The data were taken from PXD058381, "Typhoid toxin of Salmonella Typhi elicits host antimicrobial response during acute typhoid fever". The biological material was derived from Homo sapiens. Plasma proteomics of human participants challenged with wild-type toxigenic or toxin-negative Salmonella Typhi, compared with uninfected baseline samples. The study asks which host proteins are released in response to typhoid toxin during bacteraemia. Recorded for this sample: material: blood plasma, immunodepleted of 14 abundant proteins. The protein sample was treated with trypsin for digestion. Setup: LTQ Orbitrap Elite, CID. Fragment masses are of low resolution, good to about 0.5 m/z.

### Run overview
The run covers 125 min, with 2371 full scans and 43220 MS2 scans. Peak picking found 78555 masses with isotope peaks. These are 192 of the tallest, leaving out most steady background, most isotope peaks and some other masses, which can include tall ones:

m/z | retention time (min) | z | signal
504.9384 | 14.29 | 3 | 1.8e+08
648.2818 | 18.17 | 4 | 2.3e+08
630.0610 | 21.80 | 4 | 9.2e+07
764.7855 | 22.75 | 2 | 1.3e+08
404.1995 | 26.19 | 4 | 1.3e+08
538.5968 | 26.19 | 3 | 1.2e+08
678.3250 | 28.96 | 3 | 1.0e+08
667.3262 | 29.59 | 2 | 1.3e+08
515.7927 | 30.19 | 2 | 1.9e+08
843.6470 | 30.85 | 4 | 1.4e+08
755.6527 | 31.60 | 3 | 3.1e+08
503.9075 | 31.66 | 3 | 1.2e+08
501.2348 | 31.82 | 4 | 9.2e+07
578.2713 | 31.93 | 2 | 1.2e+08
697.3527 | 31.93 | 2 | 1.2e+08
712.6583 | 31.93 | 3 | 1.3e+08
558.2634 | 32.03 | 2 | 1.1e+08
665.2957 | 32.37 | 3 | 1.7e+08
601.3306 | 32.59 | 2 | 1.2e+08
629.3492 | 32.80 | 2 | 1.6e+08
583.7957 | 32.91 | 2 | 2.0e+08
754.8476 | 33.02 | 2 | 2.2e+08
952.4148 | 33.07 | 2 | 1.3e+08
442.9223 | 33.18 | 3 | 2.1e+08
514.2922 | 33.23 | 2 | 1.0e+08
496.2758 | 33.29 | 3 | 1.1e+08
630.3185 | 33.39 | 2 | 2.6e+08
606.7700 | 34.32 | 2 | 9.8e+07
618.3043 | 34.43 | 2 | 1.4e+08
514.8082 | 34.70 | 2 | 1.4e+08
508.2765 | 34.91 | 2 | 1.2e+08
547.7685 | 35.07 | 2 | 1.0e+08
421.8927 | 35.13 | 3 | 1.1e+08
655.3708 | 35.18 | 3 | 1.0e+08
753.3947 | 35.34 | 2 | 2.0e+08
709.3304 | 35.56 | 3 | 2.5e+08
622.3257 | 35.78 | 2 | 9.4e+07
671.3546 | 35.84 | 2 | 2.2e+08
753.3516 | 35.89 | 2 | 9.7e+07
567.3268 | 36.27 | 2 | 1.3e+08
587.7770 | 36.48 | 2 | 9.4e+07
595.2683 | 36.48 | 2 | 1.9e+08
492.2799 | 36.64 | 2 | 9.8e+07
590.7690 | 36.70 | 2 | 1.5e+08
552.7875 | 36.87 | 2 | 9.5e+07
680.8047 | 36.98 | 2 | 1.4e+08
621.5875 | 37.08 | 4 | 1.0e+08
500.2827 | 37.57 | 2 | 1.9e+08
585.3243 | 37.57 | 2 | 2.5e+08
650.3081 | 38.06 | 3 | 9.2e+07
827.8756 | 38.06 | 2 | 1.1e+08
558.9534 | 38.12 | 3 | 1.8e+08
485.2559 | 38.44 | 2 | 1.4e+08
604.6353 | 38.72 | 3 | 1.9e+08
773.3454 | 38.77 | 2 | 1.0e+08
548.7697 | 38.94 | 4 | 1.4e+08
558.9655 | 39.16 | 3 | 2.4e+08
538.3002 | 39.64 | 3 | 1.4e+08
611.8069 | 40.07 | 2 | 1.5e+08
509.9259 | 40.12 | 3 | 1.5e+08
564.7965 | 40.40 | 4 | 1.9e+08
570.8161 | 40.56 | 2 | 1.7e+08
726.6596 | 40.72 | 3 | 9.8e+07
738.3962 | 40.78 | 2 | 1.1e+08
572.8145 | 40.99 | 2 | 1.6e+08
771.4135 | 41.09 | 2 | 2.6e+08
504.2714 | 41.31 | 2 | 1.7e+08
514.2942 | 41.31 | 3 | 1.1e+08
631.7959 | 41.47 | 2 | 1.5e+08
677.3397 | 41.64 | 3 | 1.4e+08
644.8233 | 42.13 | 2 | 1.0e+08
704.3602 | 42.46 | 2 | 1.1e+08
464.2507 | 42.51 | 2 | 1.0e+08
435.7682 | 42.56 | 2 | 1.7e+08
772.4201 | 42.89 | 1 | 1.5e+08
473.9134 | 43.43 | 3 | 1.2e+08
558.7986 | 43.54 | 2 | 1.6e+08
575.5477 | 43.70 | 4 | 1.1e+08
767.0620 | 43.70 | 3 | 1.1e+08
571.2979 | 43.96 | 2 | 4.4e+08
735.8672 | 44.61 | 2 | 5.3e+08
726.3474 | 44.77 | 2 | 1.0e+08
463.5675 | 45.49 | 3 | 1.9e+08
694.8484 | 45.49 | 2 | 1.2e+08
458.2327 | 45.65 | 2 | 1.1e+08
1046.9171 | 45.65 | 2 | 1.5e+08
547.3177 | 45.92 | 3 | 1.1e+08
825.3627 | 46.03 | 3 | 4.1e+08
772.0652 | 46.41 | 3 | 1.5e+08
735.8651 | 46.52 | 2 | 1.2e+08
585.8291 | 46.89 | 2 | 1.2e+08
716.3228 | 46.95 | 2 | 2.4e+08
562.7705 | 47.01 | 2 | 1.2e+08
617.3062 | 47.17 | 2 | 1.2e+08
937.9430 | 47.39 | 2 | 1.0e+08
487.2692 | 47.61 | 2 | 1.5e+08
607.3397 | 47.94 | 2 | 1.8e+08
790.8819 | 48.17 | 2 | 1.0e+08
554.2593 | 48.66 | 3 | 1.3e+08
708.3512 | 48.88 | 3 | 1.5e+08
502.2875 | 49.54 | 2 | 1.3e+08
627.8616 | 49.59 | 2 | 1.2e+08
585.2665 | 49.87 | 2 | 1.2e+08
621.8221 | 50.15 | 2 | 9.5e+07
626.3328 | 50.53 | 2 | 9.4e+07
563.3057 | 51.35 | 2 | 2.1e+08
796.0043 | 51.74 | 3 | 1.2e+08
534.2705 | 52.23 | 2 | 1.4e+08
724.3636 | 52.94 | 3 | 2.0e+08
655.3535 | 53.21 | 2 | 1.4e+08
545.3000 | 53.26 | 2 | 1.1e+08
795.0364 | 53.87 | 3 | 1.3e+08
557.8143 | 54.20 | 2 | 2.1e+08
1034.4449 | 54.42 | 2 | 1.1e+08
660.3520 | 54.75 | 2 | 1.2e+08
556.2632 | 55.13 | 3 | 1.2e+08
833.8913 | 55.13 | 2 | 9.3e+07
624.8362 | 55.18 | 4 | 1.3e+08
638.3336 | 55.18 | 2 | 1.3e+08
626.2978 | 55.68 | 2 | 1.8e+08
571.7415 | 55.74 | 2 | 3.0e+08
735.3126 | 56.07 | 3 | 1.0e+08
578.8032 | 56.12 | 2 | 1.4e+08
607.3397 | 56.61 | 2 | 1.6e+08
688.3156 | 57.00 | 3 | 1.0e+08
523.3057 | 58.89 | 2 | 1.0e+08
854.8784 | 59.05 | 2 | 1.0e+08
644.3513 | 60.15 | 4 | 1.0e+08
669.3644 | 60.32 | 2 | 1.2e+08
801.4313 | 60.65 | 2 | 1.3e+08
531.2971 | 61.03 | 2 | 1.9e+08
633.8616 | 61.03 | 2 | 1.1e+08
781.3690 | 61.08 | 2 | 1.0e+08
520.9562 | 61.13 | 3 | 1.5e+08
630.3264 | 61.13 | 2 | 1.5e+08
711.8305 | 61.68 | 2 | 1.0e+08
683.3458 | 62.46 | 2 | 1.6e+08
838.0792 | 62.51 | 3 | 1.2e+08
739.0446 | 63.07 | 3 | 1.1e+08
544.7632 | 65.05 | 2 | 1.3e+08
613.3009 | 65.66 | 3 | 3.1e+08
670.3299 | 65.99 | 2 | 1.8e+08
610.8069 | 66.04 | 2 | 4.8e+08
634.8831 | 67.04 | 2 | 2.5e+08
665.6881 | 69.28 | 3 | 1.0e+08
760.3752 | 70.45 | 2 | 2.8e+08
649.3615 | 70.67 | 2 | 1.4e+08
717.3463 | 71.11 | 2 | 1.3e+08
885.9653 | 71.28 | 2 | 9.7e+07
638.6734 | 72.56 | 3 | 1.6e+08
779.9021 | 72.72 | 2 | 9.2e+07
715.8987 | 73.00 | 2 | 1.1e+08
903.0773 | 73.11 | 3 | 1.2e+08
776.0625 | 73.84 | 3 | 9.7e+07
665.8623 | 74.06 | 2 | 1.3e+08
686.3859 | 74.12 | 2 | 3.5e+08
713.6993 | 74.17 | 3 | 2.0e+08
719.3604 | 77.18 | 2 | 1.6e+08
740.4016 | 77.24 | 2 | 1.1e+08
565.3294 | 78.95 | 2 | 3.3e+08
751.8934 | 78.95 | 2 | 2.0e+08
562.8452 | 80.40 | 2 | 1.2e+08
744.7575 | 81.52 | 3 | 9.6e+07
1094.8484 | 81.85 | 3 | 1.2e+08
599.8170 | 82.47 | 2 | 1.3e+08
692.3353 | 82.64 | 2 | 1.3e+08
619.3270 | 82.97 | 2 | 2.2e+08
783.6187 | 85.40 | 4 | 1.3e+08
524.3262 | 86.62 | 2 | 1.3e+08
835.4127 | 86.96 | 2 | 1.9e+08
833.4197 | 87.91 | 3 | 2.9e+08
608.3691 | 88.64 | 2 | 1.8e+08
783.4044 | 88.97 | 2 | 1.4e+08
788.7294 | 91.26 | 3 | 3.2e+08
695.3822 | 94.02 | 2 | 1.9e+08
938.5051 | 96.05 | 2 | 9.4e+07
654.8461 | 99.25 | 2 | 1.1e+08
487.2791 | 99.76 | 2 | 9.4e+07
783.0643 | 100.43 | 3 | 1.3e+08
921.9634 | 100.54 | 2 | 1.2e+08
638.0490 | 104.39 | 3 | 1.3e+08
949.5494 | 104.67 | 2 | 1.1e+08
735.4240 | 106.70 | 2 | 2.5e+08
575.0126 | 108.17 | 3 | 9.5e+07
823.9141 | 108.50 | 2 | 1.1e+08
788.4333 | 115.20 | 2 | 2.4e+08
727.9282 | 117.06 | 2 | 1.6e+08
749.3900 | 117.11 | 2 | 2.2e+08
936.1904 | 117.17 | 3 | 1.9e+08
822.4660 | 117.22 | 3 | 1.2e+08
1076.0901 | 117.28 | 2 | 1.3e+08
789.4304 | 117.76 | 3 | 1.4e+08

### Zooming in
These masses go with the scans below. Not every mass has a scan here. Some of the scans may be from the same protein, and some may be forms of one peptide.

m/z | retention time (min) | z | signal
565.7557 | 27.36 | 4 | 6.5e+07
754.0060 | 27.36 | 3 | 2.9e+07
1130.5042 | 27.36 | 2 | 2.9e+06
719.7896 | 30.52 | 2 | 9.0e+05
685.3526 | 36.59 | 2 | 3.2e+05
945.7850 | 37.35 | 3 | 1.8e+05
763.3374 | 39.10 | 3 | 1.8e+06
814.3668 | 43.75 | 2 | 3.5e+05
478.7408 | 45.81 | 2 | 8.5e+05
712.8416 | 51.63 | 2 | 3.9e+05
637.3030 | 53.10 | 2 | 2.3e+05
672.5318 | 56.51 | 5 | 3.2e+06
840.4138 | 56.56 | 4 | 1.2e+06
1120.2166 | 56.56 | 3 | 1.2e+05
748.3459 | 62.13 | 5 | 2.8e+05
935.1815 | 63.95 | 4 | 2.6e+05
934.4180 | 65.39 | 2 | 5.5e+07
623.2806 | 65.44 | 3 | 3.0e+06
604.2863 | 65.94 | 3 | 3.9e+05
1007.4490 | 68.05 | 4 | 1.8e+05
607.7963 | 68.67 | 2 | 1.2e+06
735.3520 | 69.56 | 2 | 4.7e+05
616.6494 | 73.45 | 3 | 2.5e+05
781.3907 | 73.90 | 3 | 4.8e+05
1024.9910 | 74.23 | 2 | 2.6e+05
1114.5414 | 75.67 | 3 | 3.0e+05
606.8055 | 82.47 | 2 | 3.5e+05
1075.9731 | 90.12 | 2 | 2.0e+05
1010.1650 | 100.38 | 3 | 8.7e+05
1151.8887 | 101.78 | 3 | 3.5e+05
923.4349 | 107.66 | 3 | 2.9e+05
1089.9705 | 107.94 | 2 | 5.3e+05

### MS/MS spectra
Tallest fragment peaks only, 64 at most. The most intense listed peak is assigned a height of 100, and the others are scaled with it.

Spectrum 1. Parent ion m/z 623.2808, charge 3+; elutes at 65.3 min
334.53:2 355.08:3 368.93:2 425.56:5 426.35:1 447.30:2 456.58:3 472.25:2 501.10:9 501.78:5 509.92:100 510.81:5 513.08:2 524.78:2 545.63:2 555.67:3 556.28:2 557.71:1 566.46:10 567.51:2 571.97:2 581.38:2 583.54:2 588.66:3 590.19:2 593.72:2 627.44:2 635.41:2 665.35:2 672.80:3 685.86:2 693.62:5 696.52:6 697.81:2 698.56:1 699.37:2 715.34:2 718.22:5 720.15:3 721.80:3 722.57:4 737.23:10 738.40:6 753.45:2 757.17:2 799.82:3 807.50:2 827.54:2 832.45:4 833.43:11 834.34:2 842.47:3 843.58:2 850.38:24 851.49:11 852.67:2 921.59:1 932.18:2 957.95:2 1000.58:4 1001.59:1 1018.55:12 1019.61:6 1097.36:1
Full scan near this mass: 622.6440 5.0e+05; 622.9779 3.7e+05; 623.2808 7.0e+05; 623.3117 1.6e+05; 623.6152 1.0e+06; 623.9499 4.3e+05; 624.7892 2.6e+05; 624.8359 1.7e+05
Best candidate: SC(+57.02)DNPYIPNGDYSPLR
ID confidence: secure, 99%
Assignments: 472.25 y4 | 501.10 y9-H2O(2+) or y9-NH3(2+) | 509.92 y9(2+) | 566.46 y10(2+) | 696.52 y12(2+) | 737.23 b6 | 738.40 b6 iso1 | 753.45 y13(2+) | 832.45 b7-H2O | 833.43 b7-NH3 | 834.34 b7-NH3 iso1 | 850.38 b7 | 851.49 b7 iso1 | 1018.55 y9 | 1019.61 y9 iso1

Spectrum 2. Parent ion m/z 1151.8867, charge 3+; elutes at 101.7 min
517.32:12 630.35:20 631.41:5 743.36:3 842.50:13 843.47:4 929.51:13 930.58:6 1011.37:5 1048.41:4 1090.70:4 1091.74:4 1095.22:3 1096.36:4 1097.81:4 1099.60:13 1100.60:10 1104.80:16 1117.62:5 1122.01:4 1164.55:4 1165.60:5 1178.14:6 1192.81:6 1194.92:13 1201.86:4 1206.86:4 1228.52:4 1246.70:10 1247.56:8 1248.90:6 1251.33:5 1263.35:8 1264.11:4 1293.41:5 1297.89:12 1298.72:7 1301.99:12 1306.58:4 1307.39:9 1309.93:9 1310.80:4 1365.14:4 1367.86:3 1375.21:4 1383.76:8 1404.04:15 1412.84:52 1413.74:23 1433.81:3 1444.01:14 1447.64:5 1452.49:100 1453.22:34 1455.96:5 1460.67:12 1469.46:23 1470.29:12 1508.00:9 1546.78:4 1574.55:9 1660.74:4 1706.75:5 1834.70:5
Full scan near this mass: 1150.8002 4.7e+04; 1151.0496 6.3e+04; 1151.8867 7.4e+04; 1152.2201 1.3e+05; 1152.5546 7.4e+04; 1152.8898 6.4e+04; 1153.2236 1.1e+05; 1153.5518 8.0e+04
Best candidate: (+27.99)-FSC(+57.02)KPGFTIVGPNSVQC(+57.02)YHFGLSPDLPIC(+57.02)K
ID confidence: uncertain, 55%
Not ruled out: FS(+27.99)C(+57.02)KPGFTIVGPNSVQC(+57.02)YHFGLSPDLPIC(+57.02)K - outside chance, 25%
Assignments, assuming the first: 517.32 y4 | 630.35 y5 | 631.41 y5 iso1 | 842.50 y7 | 843.47 y7 iso1 | 929.51 y8 | 930.58 y8 iso1 | 1099.60 y10 | 1100.60 y10 iso1 | 1104.80 b19(2+) | 1165.60 b10 | 1178.14 b20(2+) | 1194.92 y21(2+) | 1206.86 b21(2+) | 1246.70 y11 | 1247.56 y11 iso1 | 1251.33 y22(2+) | 1263.35 b22(2+) | 1297.89 b23-H2O(2+) | 1301.99 y23(2+) | 1306.58 b23(2+) | 1375.21 y24(2+) | 1383.76 y12 | 1404.04 y25(2+) or b25-H2O(2+) | 1412.84 b25(2+) | 1433.81 b13 | 1452.49 y26(2+) | 1460.67 b26-NH3(2+) or b26-H2O(2+) | 1469.46 b26(2+) | 1546.78 y13 | 1574.55 b28(2+) | 1706.75 y14

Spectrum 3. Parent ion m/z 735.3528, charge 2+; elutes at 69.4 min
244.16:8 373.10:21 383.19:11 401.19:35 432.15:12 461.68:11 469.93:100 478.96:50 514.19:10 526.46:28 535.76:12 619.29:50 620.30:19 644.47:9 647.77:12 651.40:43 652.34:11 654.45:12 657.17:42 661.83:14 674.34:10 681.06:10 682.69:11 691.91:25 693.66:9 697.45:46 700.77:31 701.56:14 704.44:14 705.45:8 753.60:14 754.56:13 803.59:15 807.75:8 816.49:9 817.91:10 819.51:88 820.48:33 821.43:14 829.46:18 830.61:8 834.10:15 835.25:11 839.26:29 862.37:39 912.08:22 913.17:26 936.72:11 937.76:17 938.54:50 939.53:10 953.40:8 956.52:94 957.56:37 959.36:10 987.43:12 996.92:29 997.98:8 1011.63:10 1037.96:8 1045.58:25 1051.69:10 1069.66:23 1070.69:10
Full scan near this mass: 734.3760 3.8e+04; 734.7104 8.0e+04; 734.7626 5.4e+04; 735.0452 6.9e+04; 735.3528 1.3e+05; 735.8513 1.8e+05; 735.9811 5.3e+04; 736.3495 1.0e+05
Best candidate: (+27.99)-EGWIHTVC(+57.02)INGR
ID confidence: probable, 90%
Assignments: 383.19 b3-H2O | 401.19 b3 | 478.96 y8(2+) | 514.19 b4 | 619.29 y5 | 620.30 y5 iso1 | 651.40 b5 | 652.34 b5 iso1 | 657.17 y11(2+) | 819.51 y7 | 820.48 y7 iso1 | 956.52 y8 | 957.56 y8 iso1 | 1011.63 b8 | 1069.66 y9 | 1070.69 y9 iso1

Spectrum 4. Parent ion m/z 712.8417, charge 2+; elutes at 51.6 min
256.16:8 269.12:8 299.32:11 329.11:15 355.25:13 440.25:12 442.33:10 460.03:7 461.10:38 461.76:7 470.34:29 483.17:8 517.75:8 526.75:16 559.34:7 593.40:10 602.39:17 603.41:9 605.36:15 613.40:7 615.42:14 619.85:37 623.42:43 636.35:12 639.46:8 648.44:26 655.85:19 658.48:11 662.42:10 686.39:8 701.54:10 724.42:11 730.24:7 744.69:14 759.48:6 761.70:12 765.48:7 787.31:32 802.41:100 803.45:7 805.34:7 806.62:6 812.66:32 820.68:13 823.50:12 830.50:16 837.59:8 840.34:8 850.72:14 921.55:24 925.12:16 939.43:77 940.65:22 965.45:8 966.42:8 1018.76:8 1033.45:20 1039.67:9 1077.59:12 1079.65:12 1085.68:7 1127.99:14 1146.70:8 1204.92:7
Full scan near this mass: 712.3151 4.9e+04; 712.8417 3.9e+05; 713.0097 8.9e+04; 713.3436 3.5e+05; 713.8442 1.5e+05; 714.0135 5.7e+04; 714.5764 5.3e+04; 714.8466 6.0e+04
Best candidate: none found

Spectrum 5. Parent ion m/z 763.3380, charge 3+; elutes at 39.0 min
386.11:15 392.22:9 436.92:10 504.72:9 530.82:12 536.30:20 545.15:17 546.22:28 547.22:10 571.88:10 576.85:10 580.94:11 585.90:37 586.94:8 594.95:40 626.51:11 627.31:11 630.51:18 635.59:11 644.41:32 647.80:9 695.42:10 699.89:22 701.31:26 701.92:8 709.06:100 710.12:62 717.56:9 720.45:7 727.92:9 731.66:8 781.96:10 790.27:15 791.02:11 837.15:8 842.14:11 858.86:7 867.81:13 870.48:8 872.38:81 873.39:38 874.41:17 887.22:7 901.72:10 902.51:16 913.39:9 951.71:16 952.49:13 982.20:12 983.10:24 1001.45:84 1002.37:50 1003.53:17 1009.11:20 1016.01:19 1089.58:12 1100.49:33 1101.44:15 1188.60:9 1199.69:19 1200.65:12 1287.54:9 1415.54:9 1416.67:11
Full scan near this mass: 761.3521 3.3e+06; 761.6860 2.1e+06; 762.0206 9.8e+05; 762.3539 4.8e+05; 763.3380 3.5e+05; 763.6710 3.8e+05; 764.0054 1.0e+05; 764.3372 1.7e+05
Best candidate: (+27.99)-TKEEYGHSEVVEYYC(+57.02)NPR
ID confidence: favoured, 75%
Not ruled out: TK(+27.99)EEYGHSEVVEYYC(+57.02)NPR - outside chance, 10%
Assignments, assuming the first: 386.11 y3 | 536.30 b9-H2O(2+) | 545.15 b9(2+) | 546.22 y4 | 547.22 y4 iso1 | 585.90 b10-H2O(2+) or y14-H2O(3+) | 594.95 b10(2+) | 644.41 b11(2+) | 709.06 b12(2+) | 720.45 y17(3+) | 790.27 b13(2+) | 872.38 y6 | 887.22 y14(2+) | 951.71 y15(2+) or b15(2+) | 1001.45 y7 | 1002.37 y7 iso1 | 1009.11 b16(2+) | 1016.01 y16(2+) | 1089.58 b9 | 1100.49 y8 | 1101.44 y8 iso1 | 1188.60 b10 | 1199.69 y9 | 1200.65 y9 iso1 | 1287.54 b11 | 1415.54 y11 | 1416.67 b12

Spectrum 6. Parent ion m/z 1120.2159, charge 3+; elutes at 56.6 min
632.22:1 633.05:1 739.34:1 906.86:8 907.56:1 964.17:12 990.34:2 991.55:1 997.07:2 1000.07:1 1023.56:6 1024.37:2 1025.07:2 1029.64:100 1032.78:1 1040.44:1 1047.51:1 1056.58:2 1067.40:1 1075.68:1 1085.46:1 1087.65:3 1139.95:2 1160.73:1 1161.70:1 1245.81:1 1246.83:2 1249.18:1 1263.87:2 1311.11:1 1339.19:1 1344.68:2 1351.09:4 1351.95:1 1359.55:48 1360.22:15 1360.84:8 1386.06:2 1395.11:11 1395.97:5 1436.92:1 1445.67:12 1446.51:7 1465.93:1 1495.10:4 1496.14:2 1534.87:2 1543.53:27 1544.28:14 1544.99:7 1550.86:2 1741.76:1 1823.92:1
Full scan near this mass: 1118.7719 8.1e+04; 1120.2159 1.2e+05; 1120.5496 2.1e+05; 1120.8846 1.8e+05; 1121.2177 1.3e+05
Best candidate: C(+57.02)LPVTAPENGKIVSSAMEPDREYHFGQAVR
ID confidence: probable, 90%
Assignments: 906.86 y24(3+) | 964.17 y26(3+) | 997.07 y27(3+) | 1029.64 y28(3+) or b28(3+) | 1087.65 y19-H2O(2+) | 1359.55 y24(2+) | 1395.11 y25(2+) | 1445.67 y26(2+) | 1495.10 y27(2+) | 1543.53 y28(2+) or b28(2+)

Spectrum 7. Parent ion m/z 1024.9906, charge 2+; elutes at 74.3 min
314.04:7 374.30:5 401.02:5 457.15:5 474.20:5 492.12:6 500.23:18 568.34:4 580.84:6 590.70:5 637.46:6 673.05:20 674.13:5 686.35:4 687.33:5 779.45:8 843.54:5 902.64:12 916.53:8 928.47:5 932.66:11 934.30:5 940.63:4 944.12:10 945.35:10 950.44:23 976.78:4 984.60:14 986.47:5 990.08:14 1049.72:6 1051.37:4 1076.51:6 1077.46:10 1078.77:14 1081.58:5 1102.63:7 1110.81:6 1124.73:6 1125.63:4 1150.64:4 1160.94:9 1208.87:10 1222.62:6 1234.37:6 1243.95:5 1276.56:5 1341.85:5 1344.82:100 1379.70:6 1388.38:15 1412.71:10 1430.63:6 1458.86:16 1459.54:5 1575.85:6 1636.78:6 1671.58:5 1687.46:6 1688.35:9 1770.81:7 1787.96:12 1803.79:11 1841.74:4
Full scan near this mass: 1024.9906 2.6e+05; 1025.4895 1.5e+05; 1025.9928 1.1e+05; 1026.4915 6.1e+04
Best candidate: (+27.99)-DTSC(+57.02)VNPPTVQNAYIVSR
ID confidence: favoured, 80%
Not ruled out: DTS(+27.99)C(+57.02)VNPPTVQNAYIVSR - outside chance, 5%
Assignments, assuming the first: 314.04 b3-H2O | 474.20 b4-H2O | 492.12 b4 | 637.46 y5 | 673.05 y12(2+) | 687.33 b6-H2O | 779.45 y14(2+) | 932.66 y8-H2O | 950.44 y8 | 1049.72 y9 | 1081.58 b10-H2O | 1150.64 y10 | 1344.82 y12 | 1412.71 b13 | 1458.86 y13 | 1575.85 b14 | 1770.81 b16-NH3 | 1787.96 b16 or y16-NH3

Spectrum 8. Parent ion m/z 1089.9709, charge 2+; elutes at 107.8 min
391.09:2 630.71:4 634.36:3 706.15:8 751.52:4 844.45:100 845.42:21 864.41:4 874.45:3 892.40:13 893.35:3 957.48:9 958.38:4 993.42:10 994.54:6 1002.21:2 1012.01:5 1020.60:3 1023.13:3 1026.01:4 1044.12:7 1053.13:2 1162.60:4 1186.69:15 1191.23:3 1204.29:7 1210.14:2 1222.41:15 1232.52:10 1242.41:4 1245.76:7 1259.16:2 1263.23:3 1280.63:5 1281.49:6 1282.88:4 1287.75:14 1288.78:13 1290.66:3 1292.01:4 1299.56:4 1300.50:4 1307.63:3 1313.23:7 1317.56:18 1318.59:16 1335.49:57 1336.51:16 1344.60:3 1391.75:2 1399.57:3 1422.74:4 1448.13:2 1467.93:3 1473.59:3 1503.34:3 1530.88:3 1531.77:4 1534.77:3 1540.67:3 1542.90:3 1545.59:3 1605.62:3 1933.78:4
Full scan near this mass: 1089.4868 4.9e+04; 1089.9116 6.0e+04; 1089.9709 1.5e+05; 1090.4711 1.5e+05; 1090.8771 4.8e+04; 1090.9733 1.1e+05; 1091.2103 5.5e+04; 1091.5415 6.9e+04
Best candidate: (+27.99)-EC(+57.02)DTDGWTNDIPIC(+57.02)EVVK
ID confidence: uncertain, 40%
Assignments: 634.36 y5 | 706.15 b6 | 844.45 y7 | 845.42 y7 iso1 | 864.41 a7 | 892.40 b7 | 893.35 b7 iso1 | 957.48 y8 | 958.38 y8 iso1 | 993.42 b8 | 994.54 b8 iso1 | 1186.69 y10 | 1204.29 b10-H2O | 1222.41 b10 | 1287.75 y11 | 1288.78 y11 iso1 | 1317.56 b11-H2O | 1318.59 b11-H2O iso1 | 1335.49 b11 | 1336.51 b11 iso1 | 1530.88 y13 | 1545.59 b13 | 1933.78 b16

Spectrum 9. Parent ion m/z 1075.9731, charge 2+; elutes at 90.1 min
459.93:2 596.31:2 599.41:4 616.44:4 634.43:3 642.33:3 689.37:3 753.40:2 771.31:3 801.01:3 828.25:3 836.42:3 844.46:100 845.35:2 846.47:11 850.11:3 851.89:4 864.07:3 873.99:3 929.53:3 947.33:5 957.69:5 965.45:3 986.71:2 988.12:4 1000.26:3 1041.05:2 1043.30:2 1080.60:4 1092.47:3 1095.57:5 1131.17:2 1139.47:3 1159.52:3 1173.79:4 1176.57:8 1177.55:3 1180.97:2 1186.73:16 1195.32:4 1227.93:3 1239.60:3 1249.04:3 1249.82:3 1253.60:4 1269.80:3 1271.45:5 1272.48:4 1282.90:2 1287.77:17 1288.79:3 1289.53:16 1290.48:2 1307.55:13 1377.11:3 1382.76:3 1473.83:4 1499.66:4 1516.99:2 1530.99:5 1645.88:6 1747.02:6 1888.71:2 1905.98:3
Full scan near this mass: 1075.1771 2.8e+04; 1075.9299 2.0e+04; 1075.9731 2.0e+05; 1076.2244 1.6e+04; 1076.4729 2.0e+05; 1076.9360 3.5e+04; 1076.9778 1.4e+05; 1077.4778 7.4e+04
Best candidate: EC(+57.02)DTDGWTNDIPIC(+57.02)EVVK
ID confidence: secure, 99%
Assignments: 616.44 y5-H2O | 634.43 y5 | 836.42 a7 | 844.46 y7 | 845.35 y7 iso1 | 846.47 b7-H2O | 873.99 y15(2+) | 947.33 b8-H2O | 957.69 y8 | 965.45 b8 | 1176.57 b10-H2O | 1186.73 y10 | 1269.80 y11-H2O | 1287.77 y11 | 1288.79 y11 iso1 | 1289.53 b11-H2O | 1307.55 b11 | 1473.83 y12 | 1499.66 b13-H2O | 1530.99 y13 | 1645.88 y14 | 1747.02 y15 | 1905.98 b16

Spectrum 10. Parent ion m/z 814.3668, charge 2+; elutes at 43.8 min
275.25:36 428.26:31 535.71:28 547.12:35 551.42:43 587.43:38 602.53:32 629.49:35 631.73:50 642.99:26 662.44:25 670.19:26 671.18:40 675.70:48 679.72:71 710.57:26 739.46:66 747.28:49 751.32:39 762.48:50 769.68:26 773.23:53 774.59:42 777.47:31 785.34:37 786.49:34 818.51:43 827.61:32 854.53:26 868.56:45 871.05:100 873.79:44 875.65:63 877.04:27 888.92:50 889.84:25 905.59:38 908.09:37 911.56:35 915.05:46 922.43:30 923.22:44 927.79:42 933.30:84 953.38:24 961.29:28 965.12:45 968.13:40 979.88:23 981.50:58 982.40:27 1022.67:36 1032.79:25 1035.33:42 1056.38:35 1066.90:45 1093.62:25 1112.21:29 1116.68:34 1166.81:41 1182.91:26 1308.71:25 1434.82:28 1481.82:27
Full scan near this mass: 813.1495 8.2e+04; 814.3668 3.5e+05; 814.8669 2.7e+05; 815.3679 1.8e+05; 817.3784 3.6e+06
Best candidate: C(+57.02)WDGKLEYPTC(+57.02)AK
ID confidence: uncertain, 55%
Assignments: 739.46 y6 | 868.56 y7 | 981.50 y8 | 982.40 y8 iso1 | 1166.81 y10 | 1481.82 b12

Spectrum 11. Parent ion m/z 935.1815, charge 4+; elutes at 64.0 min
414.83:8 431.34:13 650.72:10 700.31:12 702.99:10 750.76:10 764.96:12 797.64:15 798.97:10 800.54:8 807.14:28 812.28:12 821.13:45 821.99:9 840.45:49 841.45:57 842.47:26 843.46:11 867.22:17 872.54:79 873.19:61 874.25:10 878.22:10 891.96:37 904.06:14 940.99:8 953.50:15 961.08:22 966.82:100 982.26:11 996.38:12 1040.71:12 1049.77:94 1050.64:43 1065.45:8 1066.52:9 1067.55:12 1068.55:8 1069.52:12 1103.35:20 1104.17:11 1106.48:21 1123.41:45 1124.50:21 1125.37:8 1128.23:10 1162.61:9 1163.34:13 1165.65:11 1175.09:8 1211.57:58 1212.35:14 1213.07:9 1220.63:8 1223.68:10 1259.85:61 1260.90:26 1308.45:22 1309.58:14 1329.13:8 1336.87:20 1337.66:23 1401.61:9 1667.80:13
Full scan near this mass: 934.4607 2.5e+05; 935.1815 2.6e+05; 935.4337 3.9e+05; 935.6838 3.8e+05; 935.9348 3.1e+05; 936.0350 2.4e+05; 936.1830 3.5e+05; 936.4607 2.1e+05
Best candidate: DHSHGPPLPQGPPPLLPMSC(+57.02)SSC(+57.02)QHATFGTN(+0.98)GAQR
ID confidence: outside chance, 35%
Assignments: 431.34 y4 | 821.13 b16(2+) | 840.45 y23(3+) | 841.45 b8 | 842.47 b8 iso1 | 872.54 y24(3+) | 966.82 y27(3+) | 1049.77 y19(2+) | 1066.52 b10 | 1103.35 b31(3+) | 1123.41 b11 | 1124.50 b11 iso1 | 1162.61 y21(2+) or y33(3+) | 1220.63 b12 | 1259.85 y23(2+) | 1308.45 y24(2+) | 1336.87 y25(2+)

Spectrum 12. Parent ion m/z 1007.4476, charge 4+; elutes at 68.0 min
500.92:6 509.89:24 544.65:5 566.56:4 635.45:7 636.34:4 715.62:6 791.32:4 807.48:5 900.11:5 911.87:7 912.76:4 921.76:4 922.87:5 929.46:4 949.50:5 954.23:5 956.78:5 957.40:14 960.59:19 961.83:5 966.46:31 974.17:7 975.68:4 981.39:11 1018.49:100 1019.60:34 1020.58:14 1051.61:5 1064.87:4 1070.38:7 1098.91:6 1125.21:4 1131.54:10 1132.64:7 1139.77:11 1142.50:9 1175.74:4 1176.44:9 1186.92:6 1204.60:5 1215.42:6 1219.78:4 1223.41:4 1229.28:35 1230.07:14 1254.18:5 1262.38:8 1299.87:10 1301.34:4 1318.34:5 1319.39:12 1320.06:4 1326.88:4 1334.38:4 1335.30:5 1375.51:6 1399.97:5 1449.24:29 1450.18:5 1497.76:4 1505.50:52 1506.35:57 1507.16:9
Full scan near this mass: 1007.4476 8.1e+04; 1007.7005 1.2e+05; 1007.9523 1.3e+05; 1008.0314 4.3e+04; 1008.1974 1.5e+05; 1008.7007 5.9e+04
Best candidate: GDAVC(+57.02)TESGWRPLPSC(+57.02)EEKSC(+57.02)DNPYIPNGDYSPLR
ID confidence: probable, 90%
Assignments: 509.89 y9(2+) | 635.45 y5 | 966.46 b25(3+) | 1018.49 y9 | 1019.60 y9 iso1 | 1131.54 y10 | 1132.64 y10 iso1 | 1229.28 y31(3+) | 1299.87 y22(2+) | 1505.50 b26(2+) or y13

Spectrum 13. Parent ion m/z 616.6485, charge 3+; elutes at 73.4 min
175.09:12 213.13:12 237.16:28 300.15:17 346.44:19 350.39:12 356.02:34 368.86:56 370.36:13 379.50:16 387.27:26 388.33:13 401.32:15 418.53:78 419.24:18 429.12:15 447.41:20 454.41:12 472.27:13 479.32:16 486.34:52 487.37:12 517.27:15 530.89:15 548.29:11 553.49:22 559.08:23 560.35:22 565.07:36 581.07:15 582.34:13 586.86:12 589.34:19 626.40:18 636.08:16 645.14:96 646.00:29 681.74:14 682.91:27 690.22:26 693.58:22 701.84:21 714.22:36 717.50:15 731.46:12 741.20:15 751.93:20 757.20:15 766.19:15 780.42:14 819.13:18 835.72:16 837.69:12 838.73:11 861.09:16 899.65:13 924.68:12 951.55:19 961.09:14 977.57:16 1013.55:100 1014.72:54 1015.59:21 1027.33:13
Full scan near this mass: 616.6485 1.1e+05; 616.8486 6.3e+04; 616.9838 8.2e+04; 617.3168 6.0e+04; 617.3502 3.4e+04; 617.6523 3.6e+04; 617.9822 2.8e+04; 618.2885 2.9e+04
Best candidate: (+27.99)-EC(+57.02)ELPKIDVHLVPDR
ID confidence: favoured, 80%
Assignments: 175.09 y1 | 300.15 b2-H2O | 368.86 y6(2+) | 387.27 y3 | 418.53 y7(2+) | 419.24 a3 | 486.34 y4 | 487.37 y4 iso1 | 560.35 b4 | 645.14 y11(2+) | 701.84 y12(2+) | 731.46 b12(2+) | 766.19 y13(2+) | 1013.55 b8 | 1014.72 b8 iso1

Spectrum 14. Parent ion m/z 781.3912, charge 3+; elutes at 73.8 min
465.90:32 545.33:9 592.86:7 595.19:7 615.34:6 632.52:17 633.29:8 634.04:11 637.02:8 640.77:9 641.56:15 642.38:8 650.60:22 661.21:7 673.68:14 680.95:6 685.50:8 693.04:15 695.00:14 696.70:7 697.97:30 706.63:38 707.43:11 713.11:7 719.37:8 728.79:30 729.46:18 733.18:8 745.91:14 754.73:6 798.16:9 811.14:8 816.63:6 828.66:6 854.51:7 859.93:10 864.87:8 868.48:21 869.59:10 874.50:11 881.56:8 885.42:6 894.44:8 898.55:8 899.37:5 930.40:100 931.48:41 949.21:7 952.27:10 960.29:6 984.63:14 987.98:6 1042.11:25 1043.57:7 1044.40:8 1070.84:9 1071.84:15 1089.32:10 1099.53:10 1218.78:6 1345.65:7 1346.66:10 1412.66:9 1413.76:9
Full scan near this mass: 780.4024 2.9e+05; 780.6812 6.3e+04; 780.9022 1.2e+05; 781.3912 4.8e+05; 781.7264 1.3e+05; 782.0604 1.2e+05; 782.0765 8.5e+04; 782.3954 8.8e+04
Best candidate: SITC(+57.02)IHGVW(+15.99)TQLPQC(+57.02)VAIDK
ID confidence: outside chance, 35%
Assignments: 465.90 y8(2+) | 545.33 y5 | 637.02 y11(2+) | 641.56 b11-H2O(2+) | 650.60 b11(2+) | 697.97 b12-H2O(2+) | 706.63 b12(2+) | 868.48 b8 | 869.59 b8 iso1 | 930.40 y8 | 931.48 y8 iso1 | 949.21 b16(2+) | 984.63 b17(2+) | 1043.57 y9 | 1071.84 y18(2+) | 1412.66 b12 | 1413.76 b12 iso1

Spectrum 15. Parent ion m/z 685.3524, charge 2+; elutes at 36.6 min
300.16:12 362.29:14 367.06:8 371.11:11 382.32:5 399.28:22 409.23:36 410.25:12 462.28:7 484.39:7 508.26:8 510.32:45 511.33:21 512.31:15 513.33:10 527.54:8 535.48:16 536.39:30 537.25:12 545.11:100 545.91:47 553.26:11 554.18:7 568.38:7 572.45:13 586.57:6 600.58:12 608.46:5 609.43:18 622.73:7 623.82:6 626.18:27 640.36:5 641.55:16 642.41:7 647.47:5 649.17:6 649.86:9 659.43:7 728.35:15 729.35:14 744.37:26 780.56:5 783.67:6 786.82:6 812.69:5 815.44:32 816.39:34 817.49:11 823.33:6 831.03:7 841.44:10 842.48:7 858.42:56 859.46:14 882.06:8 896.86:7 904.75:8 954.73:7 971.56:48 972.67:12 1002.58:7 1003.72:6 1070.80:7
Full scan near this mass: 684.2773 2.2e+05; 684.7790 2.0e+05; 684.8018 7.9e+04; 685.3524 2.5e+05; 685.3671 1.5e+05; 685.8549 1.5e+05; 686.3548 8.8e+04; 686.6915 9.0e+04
Best candidate: SPDVINGS(+27.99)PISQK
ID confidence: favoured, 70%
Assignments: 300.16 b3 | 362.29 y3 | 371.11 a4 | 399.28 b4 | 484.39 a5 | 572.45 y5 | 608.46 b6-H2O | 609.43 b6-NH3 | 626.18 b6 | 744.37 y7 | 841.44 y8-NH3 | 858.42 y8 | 859.46 y8 iso1 | 971.56 y9 | 972.67 y9 iso1 | 1070.80 y10

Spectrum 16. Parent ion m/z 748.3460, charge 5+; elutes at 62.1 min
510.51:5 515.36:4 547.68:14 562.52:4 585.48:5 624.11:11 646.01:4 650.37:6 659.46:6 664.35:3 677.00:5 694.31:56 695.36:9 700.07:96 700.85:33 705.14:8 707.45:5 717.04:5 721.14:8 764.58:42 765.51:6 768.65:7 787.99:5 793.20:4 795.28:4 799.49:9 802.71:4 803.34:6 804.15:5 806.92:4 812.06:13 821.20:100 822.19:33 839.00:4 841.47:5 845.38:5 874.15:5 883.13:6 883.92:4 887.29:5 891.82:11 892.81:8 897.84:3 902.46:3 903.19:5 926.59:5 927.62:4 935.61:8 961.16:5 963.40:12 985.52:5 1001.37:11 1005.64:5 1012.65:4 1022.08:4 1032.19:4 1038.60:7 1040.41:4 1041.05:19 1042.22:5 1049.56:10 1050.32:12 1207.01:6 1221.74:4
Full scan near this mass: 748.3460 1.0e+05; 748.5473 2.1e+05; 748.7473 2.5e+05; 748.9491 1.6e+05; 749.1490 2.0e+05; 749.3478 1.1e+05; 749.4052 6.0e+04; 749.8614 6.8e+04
Best candidate: DHSHGPPLPQGPPPLLPMSC(+57.02)SSC(+57.02)QHATFGTN(+0.98)GAQR
ID confidence: favoured, 75%
Not ruled out: DHSHGPPLPQGPPPLLPMSC(+57.02)SSC(+57.02)Q(+0.98)HATFGTNGAQR - outside chance, 10%; DHSHGPPLPQGPPPLLPMSC(+57.02)SSC(+57.02)QHATFGTNGAQ(+0.98)R - outside chance, 5%
Assignments, assuming the first: 624.11 y17(3+) or b18(3+) | 700.07 y19(3+) | 764.58 b15(2+) | 812.06 y15(2+) or b16-H2O(2+) | 821.20 b16(2+) | 841.47 b8 | 891.82 y16(2+) or y25(3+) | 963.40 b27(3+) | 1001.37 y18(2+)

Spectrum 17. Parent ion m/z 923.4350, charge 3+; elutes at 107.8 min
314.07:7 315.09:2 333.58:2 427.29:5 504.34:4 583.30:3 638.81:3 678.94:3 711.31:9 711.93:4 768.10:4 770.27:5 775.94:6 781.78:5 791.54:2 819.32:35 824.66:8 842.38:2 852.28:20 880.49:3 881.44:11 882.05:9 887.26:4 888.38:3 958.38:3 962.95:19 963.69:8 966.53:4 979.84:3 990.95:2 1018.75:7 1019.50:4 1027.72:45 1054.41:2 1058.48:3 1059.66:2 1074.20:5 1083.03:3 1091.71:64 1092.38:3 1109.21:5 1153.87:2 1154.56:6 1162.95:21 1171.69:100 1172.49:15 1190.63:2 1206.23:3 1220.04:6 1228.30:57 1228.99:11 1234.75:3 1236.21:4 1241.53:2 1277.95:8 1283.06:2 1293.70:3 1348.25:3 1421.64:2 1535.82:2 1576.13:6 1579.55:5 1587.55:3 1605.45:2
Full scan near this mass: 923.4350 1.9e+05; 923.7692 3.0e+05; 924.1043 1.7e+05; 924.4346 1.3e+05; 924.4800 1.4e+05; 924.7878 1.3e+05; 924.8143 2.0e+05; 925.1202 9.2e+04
Best candidate: (+27.99)-VSVLC(+57.02)QENYLIQEGEEITC(+57.02)KDGR
ID confidence: favoured, 80%
Not ruled out: VS(+27.99)VLC(+57.02)QENYLIQEGEEITC(+57.02)KDGR - outside chance, 5%
Assignments, assuming the first: 314.07 b3 | 427.29 b4 | 711.31 y12(2+) | 768.10 y13(2+) | 819.32 y20(3+) | 824.66 y14(2+) | 852.28 y21(3+) | 881.44 y22(3+) | 958.38 b8 | 962.95 y16(2+) | 1027.72 y17(2+) | 1058.48 b18-H2O(2+) | 1091.71 y18(2+) | 1162.95 y19-H2O(2+) or y19-NH3(2+) | 1171.69 y19(2+) | 1228.30 y20(2+) | 1234.75 b10 | 1277.95 y21(2+) | 1293.70 y11 | 1421.64 y12

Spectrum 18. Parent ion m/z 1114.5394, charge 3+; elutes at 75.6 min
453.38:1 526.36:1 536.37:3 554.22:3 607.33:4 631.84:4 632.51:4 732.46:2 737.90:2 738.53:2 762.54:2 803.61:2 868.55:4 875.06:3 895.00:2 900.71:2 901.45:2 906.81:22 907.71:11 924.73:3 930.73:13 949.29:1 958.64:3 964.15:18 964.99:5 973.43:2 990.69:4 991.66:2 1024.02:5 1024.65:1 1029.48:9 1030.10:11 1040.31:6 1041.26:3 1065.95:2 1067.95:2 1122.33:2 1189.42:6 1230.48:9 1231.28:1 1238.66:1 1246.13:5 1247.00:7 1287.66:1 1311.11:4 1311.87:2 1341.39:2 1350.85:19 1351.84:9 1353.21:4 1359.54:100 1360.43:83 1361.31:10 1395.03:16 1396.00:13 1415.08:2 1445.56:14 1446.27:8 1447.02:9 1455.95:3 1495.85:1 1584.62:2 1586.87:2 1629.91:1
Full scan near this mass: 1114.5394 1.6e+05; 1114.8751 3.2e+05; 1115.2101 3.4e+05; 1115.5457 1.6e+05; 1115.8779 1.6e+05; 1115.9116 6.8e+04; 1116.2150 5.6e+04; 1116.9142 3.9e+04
Best candidate: C(+39.99)LPVTAPENGKIVSSAMEPDREYHFGQAVR
ID confidence: outside chance, 35%
Assignments: 536.37 b5-H2O | 554.22 b5 | 607.33 b6-H2O | 737.90 y12(2+) | 906.81 y24(3+) | 964.15 y26(3+) | 990.69 y17(2+) | 1029.48 y28(3+) | 1189.42 y21(2+) | 1246.13 y22(2+) | 1359.54 y24(2+) | 1395.03 y25(2+) | 1445.56 y26(2+)

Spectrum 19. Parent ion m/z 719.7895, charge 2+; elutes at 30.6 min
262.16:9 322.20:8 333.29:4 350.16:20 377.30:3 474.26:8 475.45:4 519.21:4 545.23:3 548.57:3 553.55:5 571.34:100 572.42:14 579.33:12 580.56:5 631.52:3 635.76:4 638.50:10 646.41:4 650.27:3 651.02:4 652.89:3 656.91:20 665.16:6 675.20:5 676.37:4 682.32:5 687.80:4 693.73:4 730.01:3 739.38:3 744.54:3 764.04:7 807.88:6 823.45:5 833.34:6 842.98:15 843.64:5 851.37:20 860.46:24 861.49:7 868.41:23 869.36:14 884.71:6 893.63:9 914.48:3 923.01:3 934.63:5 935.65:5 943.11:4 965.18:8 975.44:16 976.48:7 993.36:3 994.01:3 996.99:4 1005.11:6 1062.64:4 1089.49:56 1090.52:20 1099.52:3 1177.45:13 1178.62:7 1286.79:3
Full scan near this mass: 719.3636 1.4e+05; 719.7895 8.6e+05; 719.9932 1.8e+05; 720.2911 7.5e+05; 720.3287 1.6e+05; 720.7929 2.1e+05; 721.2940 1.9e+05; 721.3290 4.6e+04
Best candidate: YWNDC(+57.02)EPPDSR
ID confidence: secure, 99%
Assignments: 262.16 y2 | 322.20 a2 | 350.16 b2 | 377.30 y3 | 474.26 y4 | 545.23 y9(2+) | 571.34 y5 | 572.42 y5 iso1 | 579.33 b4 | 638.50 y10(2+) | 682.32 y6-H2O | 739.38 b5 | 851.37 b6-NH3 | 860.46 y7 | 861.49 y7 iso1 | 868.41 b6 | 869.36 b6 iso1 | 975.44 y8 | 976.48 y8 iso1 | 1089.49 y9 | 1090.52 y9 iso1 | 1177.45 b9 | 1178.62 b9 iso1

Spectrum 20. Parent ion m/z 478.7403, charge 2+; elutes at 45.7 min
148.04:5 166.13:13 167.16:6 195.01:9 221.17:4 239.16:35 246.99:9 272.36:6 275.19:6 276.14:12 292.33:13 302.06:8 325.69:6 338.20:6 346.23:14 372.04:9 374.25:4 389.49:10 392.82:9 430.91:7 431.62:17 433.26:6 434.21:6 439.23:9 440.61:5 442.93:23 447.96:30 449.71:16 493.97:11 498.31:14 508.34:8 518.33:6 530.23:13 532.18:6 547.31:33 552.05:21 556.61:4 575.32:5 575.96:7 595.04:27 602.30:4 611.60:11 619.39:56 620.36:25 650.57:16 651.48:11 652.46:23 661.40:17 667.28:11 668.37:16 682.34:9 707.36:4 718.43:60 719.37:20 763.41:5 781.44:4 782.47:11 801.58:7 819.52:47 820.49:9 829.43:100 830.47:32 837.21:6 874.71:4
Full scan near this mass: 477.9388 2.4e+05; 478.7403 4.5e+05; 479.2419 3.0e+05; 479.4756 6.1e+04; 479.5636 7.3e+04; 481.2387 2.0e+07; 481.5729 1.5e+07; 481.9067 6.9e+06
Against scan 3, this peptide measures about 513.23 Da lighter. Shared peaks include that scan's y5 and y7. Shifted by that mass: that scan's b8 to 498.31 (b4 here).
Best candidate: HTVC(+57.02)INGR
ID confidence: secure, 99%
Assignments: 221.17 b2-H2O | 239.16 b2 | 338.20 b3 | 346.23 y3 | 498.31 b4 | 602.30 y5-NH3 | 619.39 y5 | 620.36 y5 iso1 | 707.36 b6-H2O | 718.43 y6 | 719.37 y6 iso1 | 782.47 b7 | 801.58 y7-H2O | 819.52 y7 | 820.49 y7 iso1

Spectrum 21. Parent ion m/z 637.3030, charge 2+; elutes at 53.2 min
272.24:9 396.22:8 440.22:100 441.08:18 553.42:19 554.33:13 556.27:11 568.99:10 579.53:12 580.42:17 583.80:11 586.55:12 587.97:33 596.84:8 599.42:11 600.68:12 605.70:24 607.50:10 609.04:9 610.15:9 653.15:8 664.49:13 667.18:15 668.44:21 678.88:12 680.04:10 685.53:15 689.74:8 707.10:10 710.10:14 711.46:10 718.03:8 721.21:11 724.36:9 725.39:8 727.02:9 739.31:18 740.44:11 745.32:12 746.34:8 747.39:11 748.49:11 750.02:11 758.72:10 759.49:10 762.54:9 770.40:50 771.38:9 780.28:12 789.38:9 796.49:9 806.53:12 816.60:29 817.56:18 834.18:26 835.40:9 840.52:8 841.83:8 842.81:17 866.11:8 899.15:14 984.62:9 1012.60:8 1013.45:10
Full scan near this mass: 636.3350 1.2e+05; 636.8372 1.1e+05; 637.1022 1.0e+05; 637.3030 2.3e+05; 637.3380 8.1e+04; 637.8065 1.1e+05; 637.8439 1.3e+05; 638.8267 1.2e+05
Best candidate: (+27.99)-C(+57.02)TSTGWIPAPR
ID confidence: uncertain, 45%
Not ruled out: C(+57.02)TS(+27.99)TGWIPAPR - outside chance, 30%; C(+57.02)TST(+27.99)GWIPAPR - outside chance, 10%; C(+57.02)T(+27.99)STGWIPAPR - outside chance, 5%
Assignments, assuming the first: 272.24 y2 | 440.22 y4 | 441.08 y4 iso1 | 553.42 y5 | 721.21 b6 | 739.31 y6 | 740.44 y6 iso1 | 796.49 y7 | 834.18 b7 | 984.62 y9

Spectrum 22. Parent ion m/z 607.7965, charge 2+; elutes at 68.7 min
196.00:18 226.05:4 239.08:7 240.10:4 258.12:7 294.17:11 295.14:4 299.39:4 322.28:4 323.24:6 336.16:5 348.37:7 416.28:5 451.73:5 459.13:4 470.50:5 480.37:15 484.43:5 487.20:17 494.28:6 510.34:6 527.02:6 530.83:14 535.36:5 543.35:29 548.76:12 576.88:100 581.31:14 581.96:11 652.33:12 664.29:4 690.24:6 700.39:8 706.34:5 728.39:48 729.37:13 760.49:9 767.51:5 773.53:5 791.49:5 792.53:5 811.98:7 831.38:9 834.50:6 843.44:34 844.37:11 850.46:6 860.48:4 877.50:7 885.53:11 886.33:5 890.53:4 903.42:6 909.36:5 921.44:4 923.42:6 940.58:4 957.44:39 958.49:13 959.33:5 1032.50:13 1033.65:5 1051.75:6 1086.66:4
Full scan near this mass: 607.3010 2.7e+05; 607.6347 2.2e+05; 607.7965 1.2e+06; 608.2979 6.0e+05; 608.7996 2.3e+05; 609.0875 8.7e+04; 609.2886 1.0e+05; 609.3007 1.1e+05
Best candidate: (+27.99)-TKNDFTWFK
ID confidence: probable, 85%
Assignments: 258.12 b2 | 294.17 y2 | 480.37 y3 | 487.20 b4 | 543.35 y8(2+) | 581.31 y4 | 728.39 y5 | 729.37 y5 iso1 | 843.44 y6 | 844.37 y6 iso1 | 903.42 b7-H2O | 921.44 b7 | 957.44 y7 | 958.49 y7 iso1

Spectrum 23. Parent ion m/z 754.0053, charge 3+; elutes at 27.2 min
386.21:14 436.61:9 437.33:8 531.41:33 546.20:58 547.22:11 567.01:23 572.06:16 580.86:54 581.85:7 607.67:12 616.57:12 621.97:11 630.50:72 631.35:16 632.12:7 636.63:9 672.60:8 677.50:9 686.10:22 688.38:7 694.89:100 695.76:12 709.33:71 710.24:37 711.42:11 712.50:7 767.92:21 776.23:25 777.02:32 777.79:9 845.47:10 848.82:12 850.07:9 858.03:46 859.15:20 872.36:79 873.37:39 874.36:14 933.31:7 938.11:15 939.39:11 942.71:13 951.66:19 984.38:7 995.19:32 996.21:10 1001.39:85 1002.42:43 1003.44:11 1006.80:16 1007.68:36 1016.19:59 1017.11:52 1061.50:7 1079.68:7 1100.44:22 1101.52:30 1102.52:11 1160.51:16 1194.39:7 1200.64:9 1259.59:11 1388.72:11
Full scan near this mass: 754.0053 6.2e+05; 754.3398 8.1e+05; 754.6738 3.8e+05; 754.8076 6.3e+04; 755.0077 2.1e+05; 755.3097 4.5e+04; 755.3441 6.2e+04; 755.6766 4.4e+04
Best candidate: TKEEYGHSEVVEYYC(+57.02)NPR
ID confidence: secure, 99%
Assignments: 386.21 y3 | 531.41 b9(2+) | 546.20 y4 | 547.22 y4 iso1 | 580.86 b10(2+) | 630.50 b11(2+) | 694.89 b12(2+) | 709.33 y5 | 710.24 y5 iso1 | 777.02 y12(2+) | 845.47 b7 | 848.82 b14-H2O(2+) | 858.03 b14(2+) | 872.36 y6 | 873.37 y6 iso1 | 938.11 b15(2+) | 951.66 y15(2+) | 984.38 y7-NH3 | 995.19 b16(2+) | 1001.39 y7 | 1002.42 y7 iso1 | 1016.19 y16(2+) | 1061.50 b9 | 1100.44 y8 | 1160.51 b10 | 1259.59 b11 | 1388.72 b12

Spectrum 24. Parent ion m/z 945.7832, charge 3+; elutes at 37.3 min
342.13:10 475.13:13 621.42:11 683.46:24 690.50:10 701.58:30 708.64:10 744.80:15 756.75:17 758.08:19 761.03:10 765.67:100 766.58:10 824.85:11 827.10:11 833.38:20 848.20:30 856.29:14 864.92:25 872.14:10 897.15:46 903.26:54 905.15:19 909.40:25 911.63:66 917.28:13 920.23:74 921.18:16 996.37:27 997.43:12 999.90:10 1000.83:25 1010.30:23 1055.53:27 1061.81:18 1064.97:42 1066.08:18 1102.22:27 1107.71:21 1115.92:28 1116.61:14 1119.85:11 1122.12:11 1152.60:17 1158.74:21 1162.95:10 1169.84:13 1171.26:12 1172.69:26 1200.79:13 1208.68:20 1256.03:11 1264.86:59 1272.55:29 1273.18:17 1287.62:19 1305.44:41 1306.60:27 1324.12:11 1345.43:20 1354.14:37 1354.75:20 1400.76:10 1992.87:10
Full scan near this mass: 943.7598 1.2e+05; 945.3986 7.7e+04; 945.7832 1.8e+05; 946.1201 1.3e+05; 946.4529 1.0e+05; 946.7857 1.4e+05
Best candidate: KYWN(+0.98)DC(+57.02)EPPDSRRPSEIVIGQC(+57.02)K
ID confidence: uncertain, 45%
Not ruled out: KYWNDC(+57.02)EPPDSR(+0.98)RPSEIVIGQC(+57.02)K - outside chance, 15%; KYWNDC(+57.02)EPPDSRR(+0.98)PSEIVIGQC(+57.02)K - outside chance, 10%; KYWNDC(+57.02)EPPDSRRPSEIVIGQ(+0.98)C(+57.02)K - outside chance, 10%
Assignments, assuming the first: 475.13 y4-NH3 | 765.67 y13(2+) | 897.15 b22(3+) | 903.26 y22(3+) | 920.23 y16(2+) | 1010.30 b16(2+) | 1055.53 y18-H2O(2+) | 1064.97 y18(2+) | 1115.92 b18(2+) | 1122.12 y19(2+) | 1172.69 b19(2+) | 1264.86 b21(2+) | 1272.55 y21(2+) | 1345.43 b22(2+) or y22-H2O(2+) | 1354.14 y22(2+)

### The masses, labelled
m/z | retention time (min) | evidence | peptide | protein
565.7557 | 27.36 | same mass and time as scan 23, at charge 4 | TKEEYGHSEVVEYYC(+57.02)NPR | CFH
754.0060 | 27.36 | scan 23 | TKEEYGHSEVVEYYC(+57.02)NPR | CFH
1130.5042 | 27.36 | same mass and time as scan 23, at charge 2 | TKEEYGHSEVVEYYC(+57.02)NPR | CFH
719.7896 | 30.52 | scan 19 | YWNDC(+57.02)EPPDSR | HRG
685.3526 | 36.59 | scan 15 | SPDVINGS(+27.99)PISQK (uncertain) | CFH, if the peptide is right
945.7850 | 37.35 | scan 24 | KYWN(+0.98)DC(+57.02)EPPDSRRPSEIVIGQC(+57.02)K (only a guess) | HRG, if the peptide is right
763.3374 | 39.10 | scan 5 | (+27.99)-TKEEYGHSEVVEYYC(+57.02)NPR (site uncertain) | CFH
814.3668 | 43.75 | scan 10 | C(+57.02)WDGKLEYPTC(+57.02)AK (uncertain) | CFH (or a close relative), if the peptide is right
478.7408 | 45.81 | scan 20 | HTVC(+57.02)INGR | CFH
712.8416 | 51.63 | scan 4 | not assigned | -
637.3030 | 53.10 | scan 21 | (+27.99)-C(+57.02)TSTGWIPAPR (site uncertain) | CFH
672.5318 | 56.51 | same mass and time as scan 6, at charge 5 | C(+57.02)LPVTAPENGKIVSSAMEPDREYHFGQAVR | CFH
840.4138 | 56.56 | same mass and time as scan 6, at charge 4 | C(+57.02)LPVTAPENGKIVSSAMEPDREYHFGQAVR | CFH
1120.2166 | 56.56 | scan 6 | C(+57.02)LPVTAPENGKIVSSAMEPDREYHFGQAVR | CFH
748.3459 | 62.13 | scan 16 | DHSHGPPLPQGPPPLLPMSC(+57.02)SSC(+57.02)QHATFGTN(+0.98)GAQR (site uncertain) | HRG
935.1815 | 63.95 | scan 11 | DHSHGPPLPQGPPPLLPMSC(+57.02)SSC(+57.02)QHATFGTN(+0.98)GAQR (only a guess) | HRG, if the peptide is right
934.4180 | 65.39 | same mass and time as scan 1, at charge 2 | SC(+57.02)DNPYIPNGDYSPLR | CFH
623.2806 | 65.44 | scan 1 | SC(+57.02)DNPYIPNGDYSPLR | CFH
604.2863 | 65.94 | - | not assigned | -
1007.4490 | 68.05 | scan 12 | GDAVC(+57.02)TESGWRPLPSC(+57.02)EEKSC(+57.02)DNPYIPNGDYSPLR | CFH
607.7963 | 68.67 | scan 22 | (+27.99)-TKNDFTWFK | CFH
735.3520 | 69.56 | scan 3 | (+27.99)-EGWIHTVC(+57.02)INGR | CFH
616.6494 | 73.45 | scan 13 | (+27.99)-EC(+57.02)ELPKIDVHLVPDR (uncertain) | CFH, if the peptide is right
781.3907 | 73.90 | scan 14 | SITC(+57.02)IHGVW(+15.99)TQLPQC(+57.02)VAIDK (only a guess) | CFH, if the peptide is right
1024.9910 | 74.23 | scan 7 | (+27.99)-DTSC(+57.02)VNPPTVQNAYIVSR (site uncertain) | CFH
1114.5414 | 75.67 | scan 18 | C(+39.99)LPVTAPENGKIVSSAMEPDREYHFGQAVR (only a guess) | CFH, if the peptide is right
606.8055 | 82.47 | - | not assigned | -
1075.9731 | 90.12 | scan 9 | EC(+57.02)DTDGWTNDIPIC(+57.02)EVVK | CFH
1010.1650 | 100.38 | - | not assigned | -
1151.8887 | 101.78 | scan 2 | (+27.99)-FSC(+57.02)KPGFTIVGPNSVQC(+57.02)YHFGLSPDLPIC(+57.02)K (uncertain) | CFH, if the peptide is right
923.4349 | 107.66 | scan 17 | (+27.99)-VSVLC(+57.02)QENYLIQEGEEITC(+57.02)KDGR (site uncertain) | CFH
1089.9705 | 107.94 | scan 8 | (+27.99)-EC(+57.02)DTDGWTNDIPIC(+57.02)EVVK (only a guess) | CFH, if the peptide is right

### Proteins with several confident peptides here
- Scans 1, 3, 5, 6, 7, 9, 12, 17, 20, 21, 22 and 23: 11 peptides of Complement factor H (CFH, P08603). These scans cover residues 128-175, 247-281, 309-319, 519-527, 645-662, 785-796, 835-857 and 1045-1062 of its 1231 residues. Scans 2, 8, 10, 13, 14, 15 and 18 may belong here too.
- Scans 16 and 19: 2 peptides of Histidine-rich glycoprotein (HRG, P04196). These scans cover residues 85-95 and 305-339 of its 525 residues. Scans 11 and 24 may belong here too.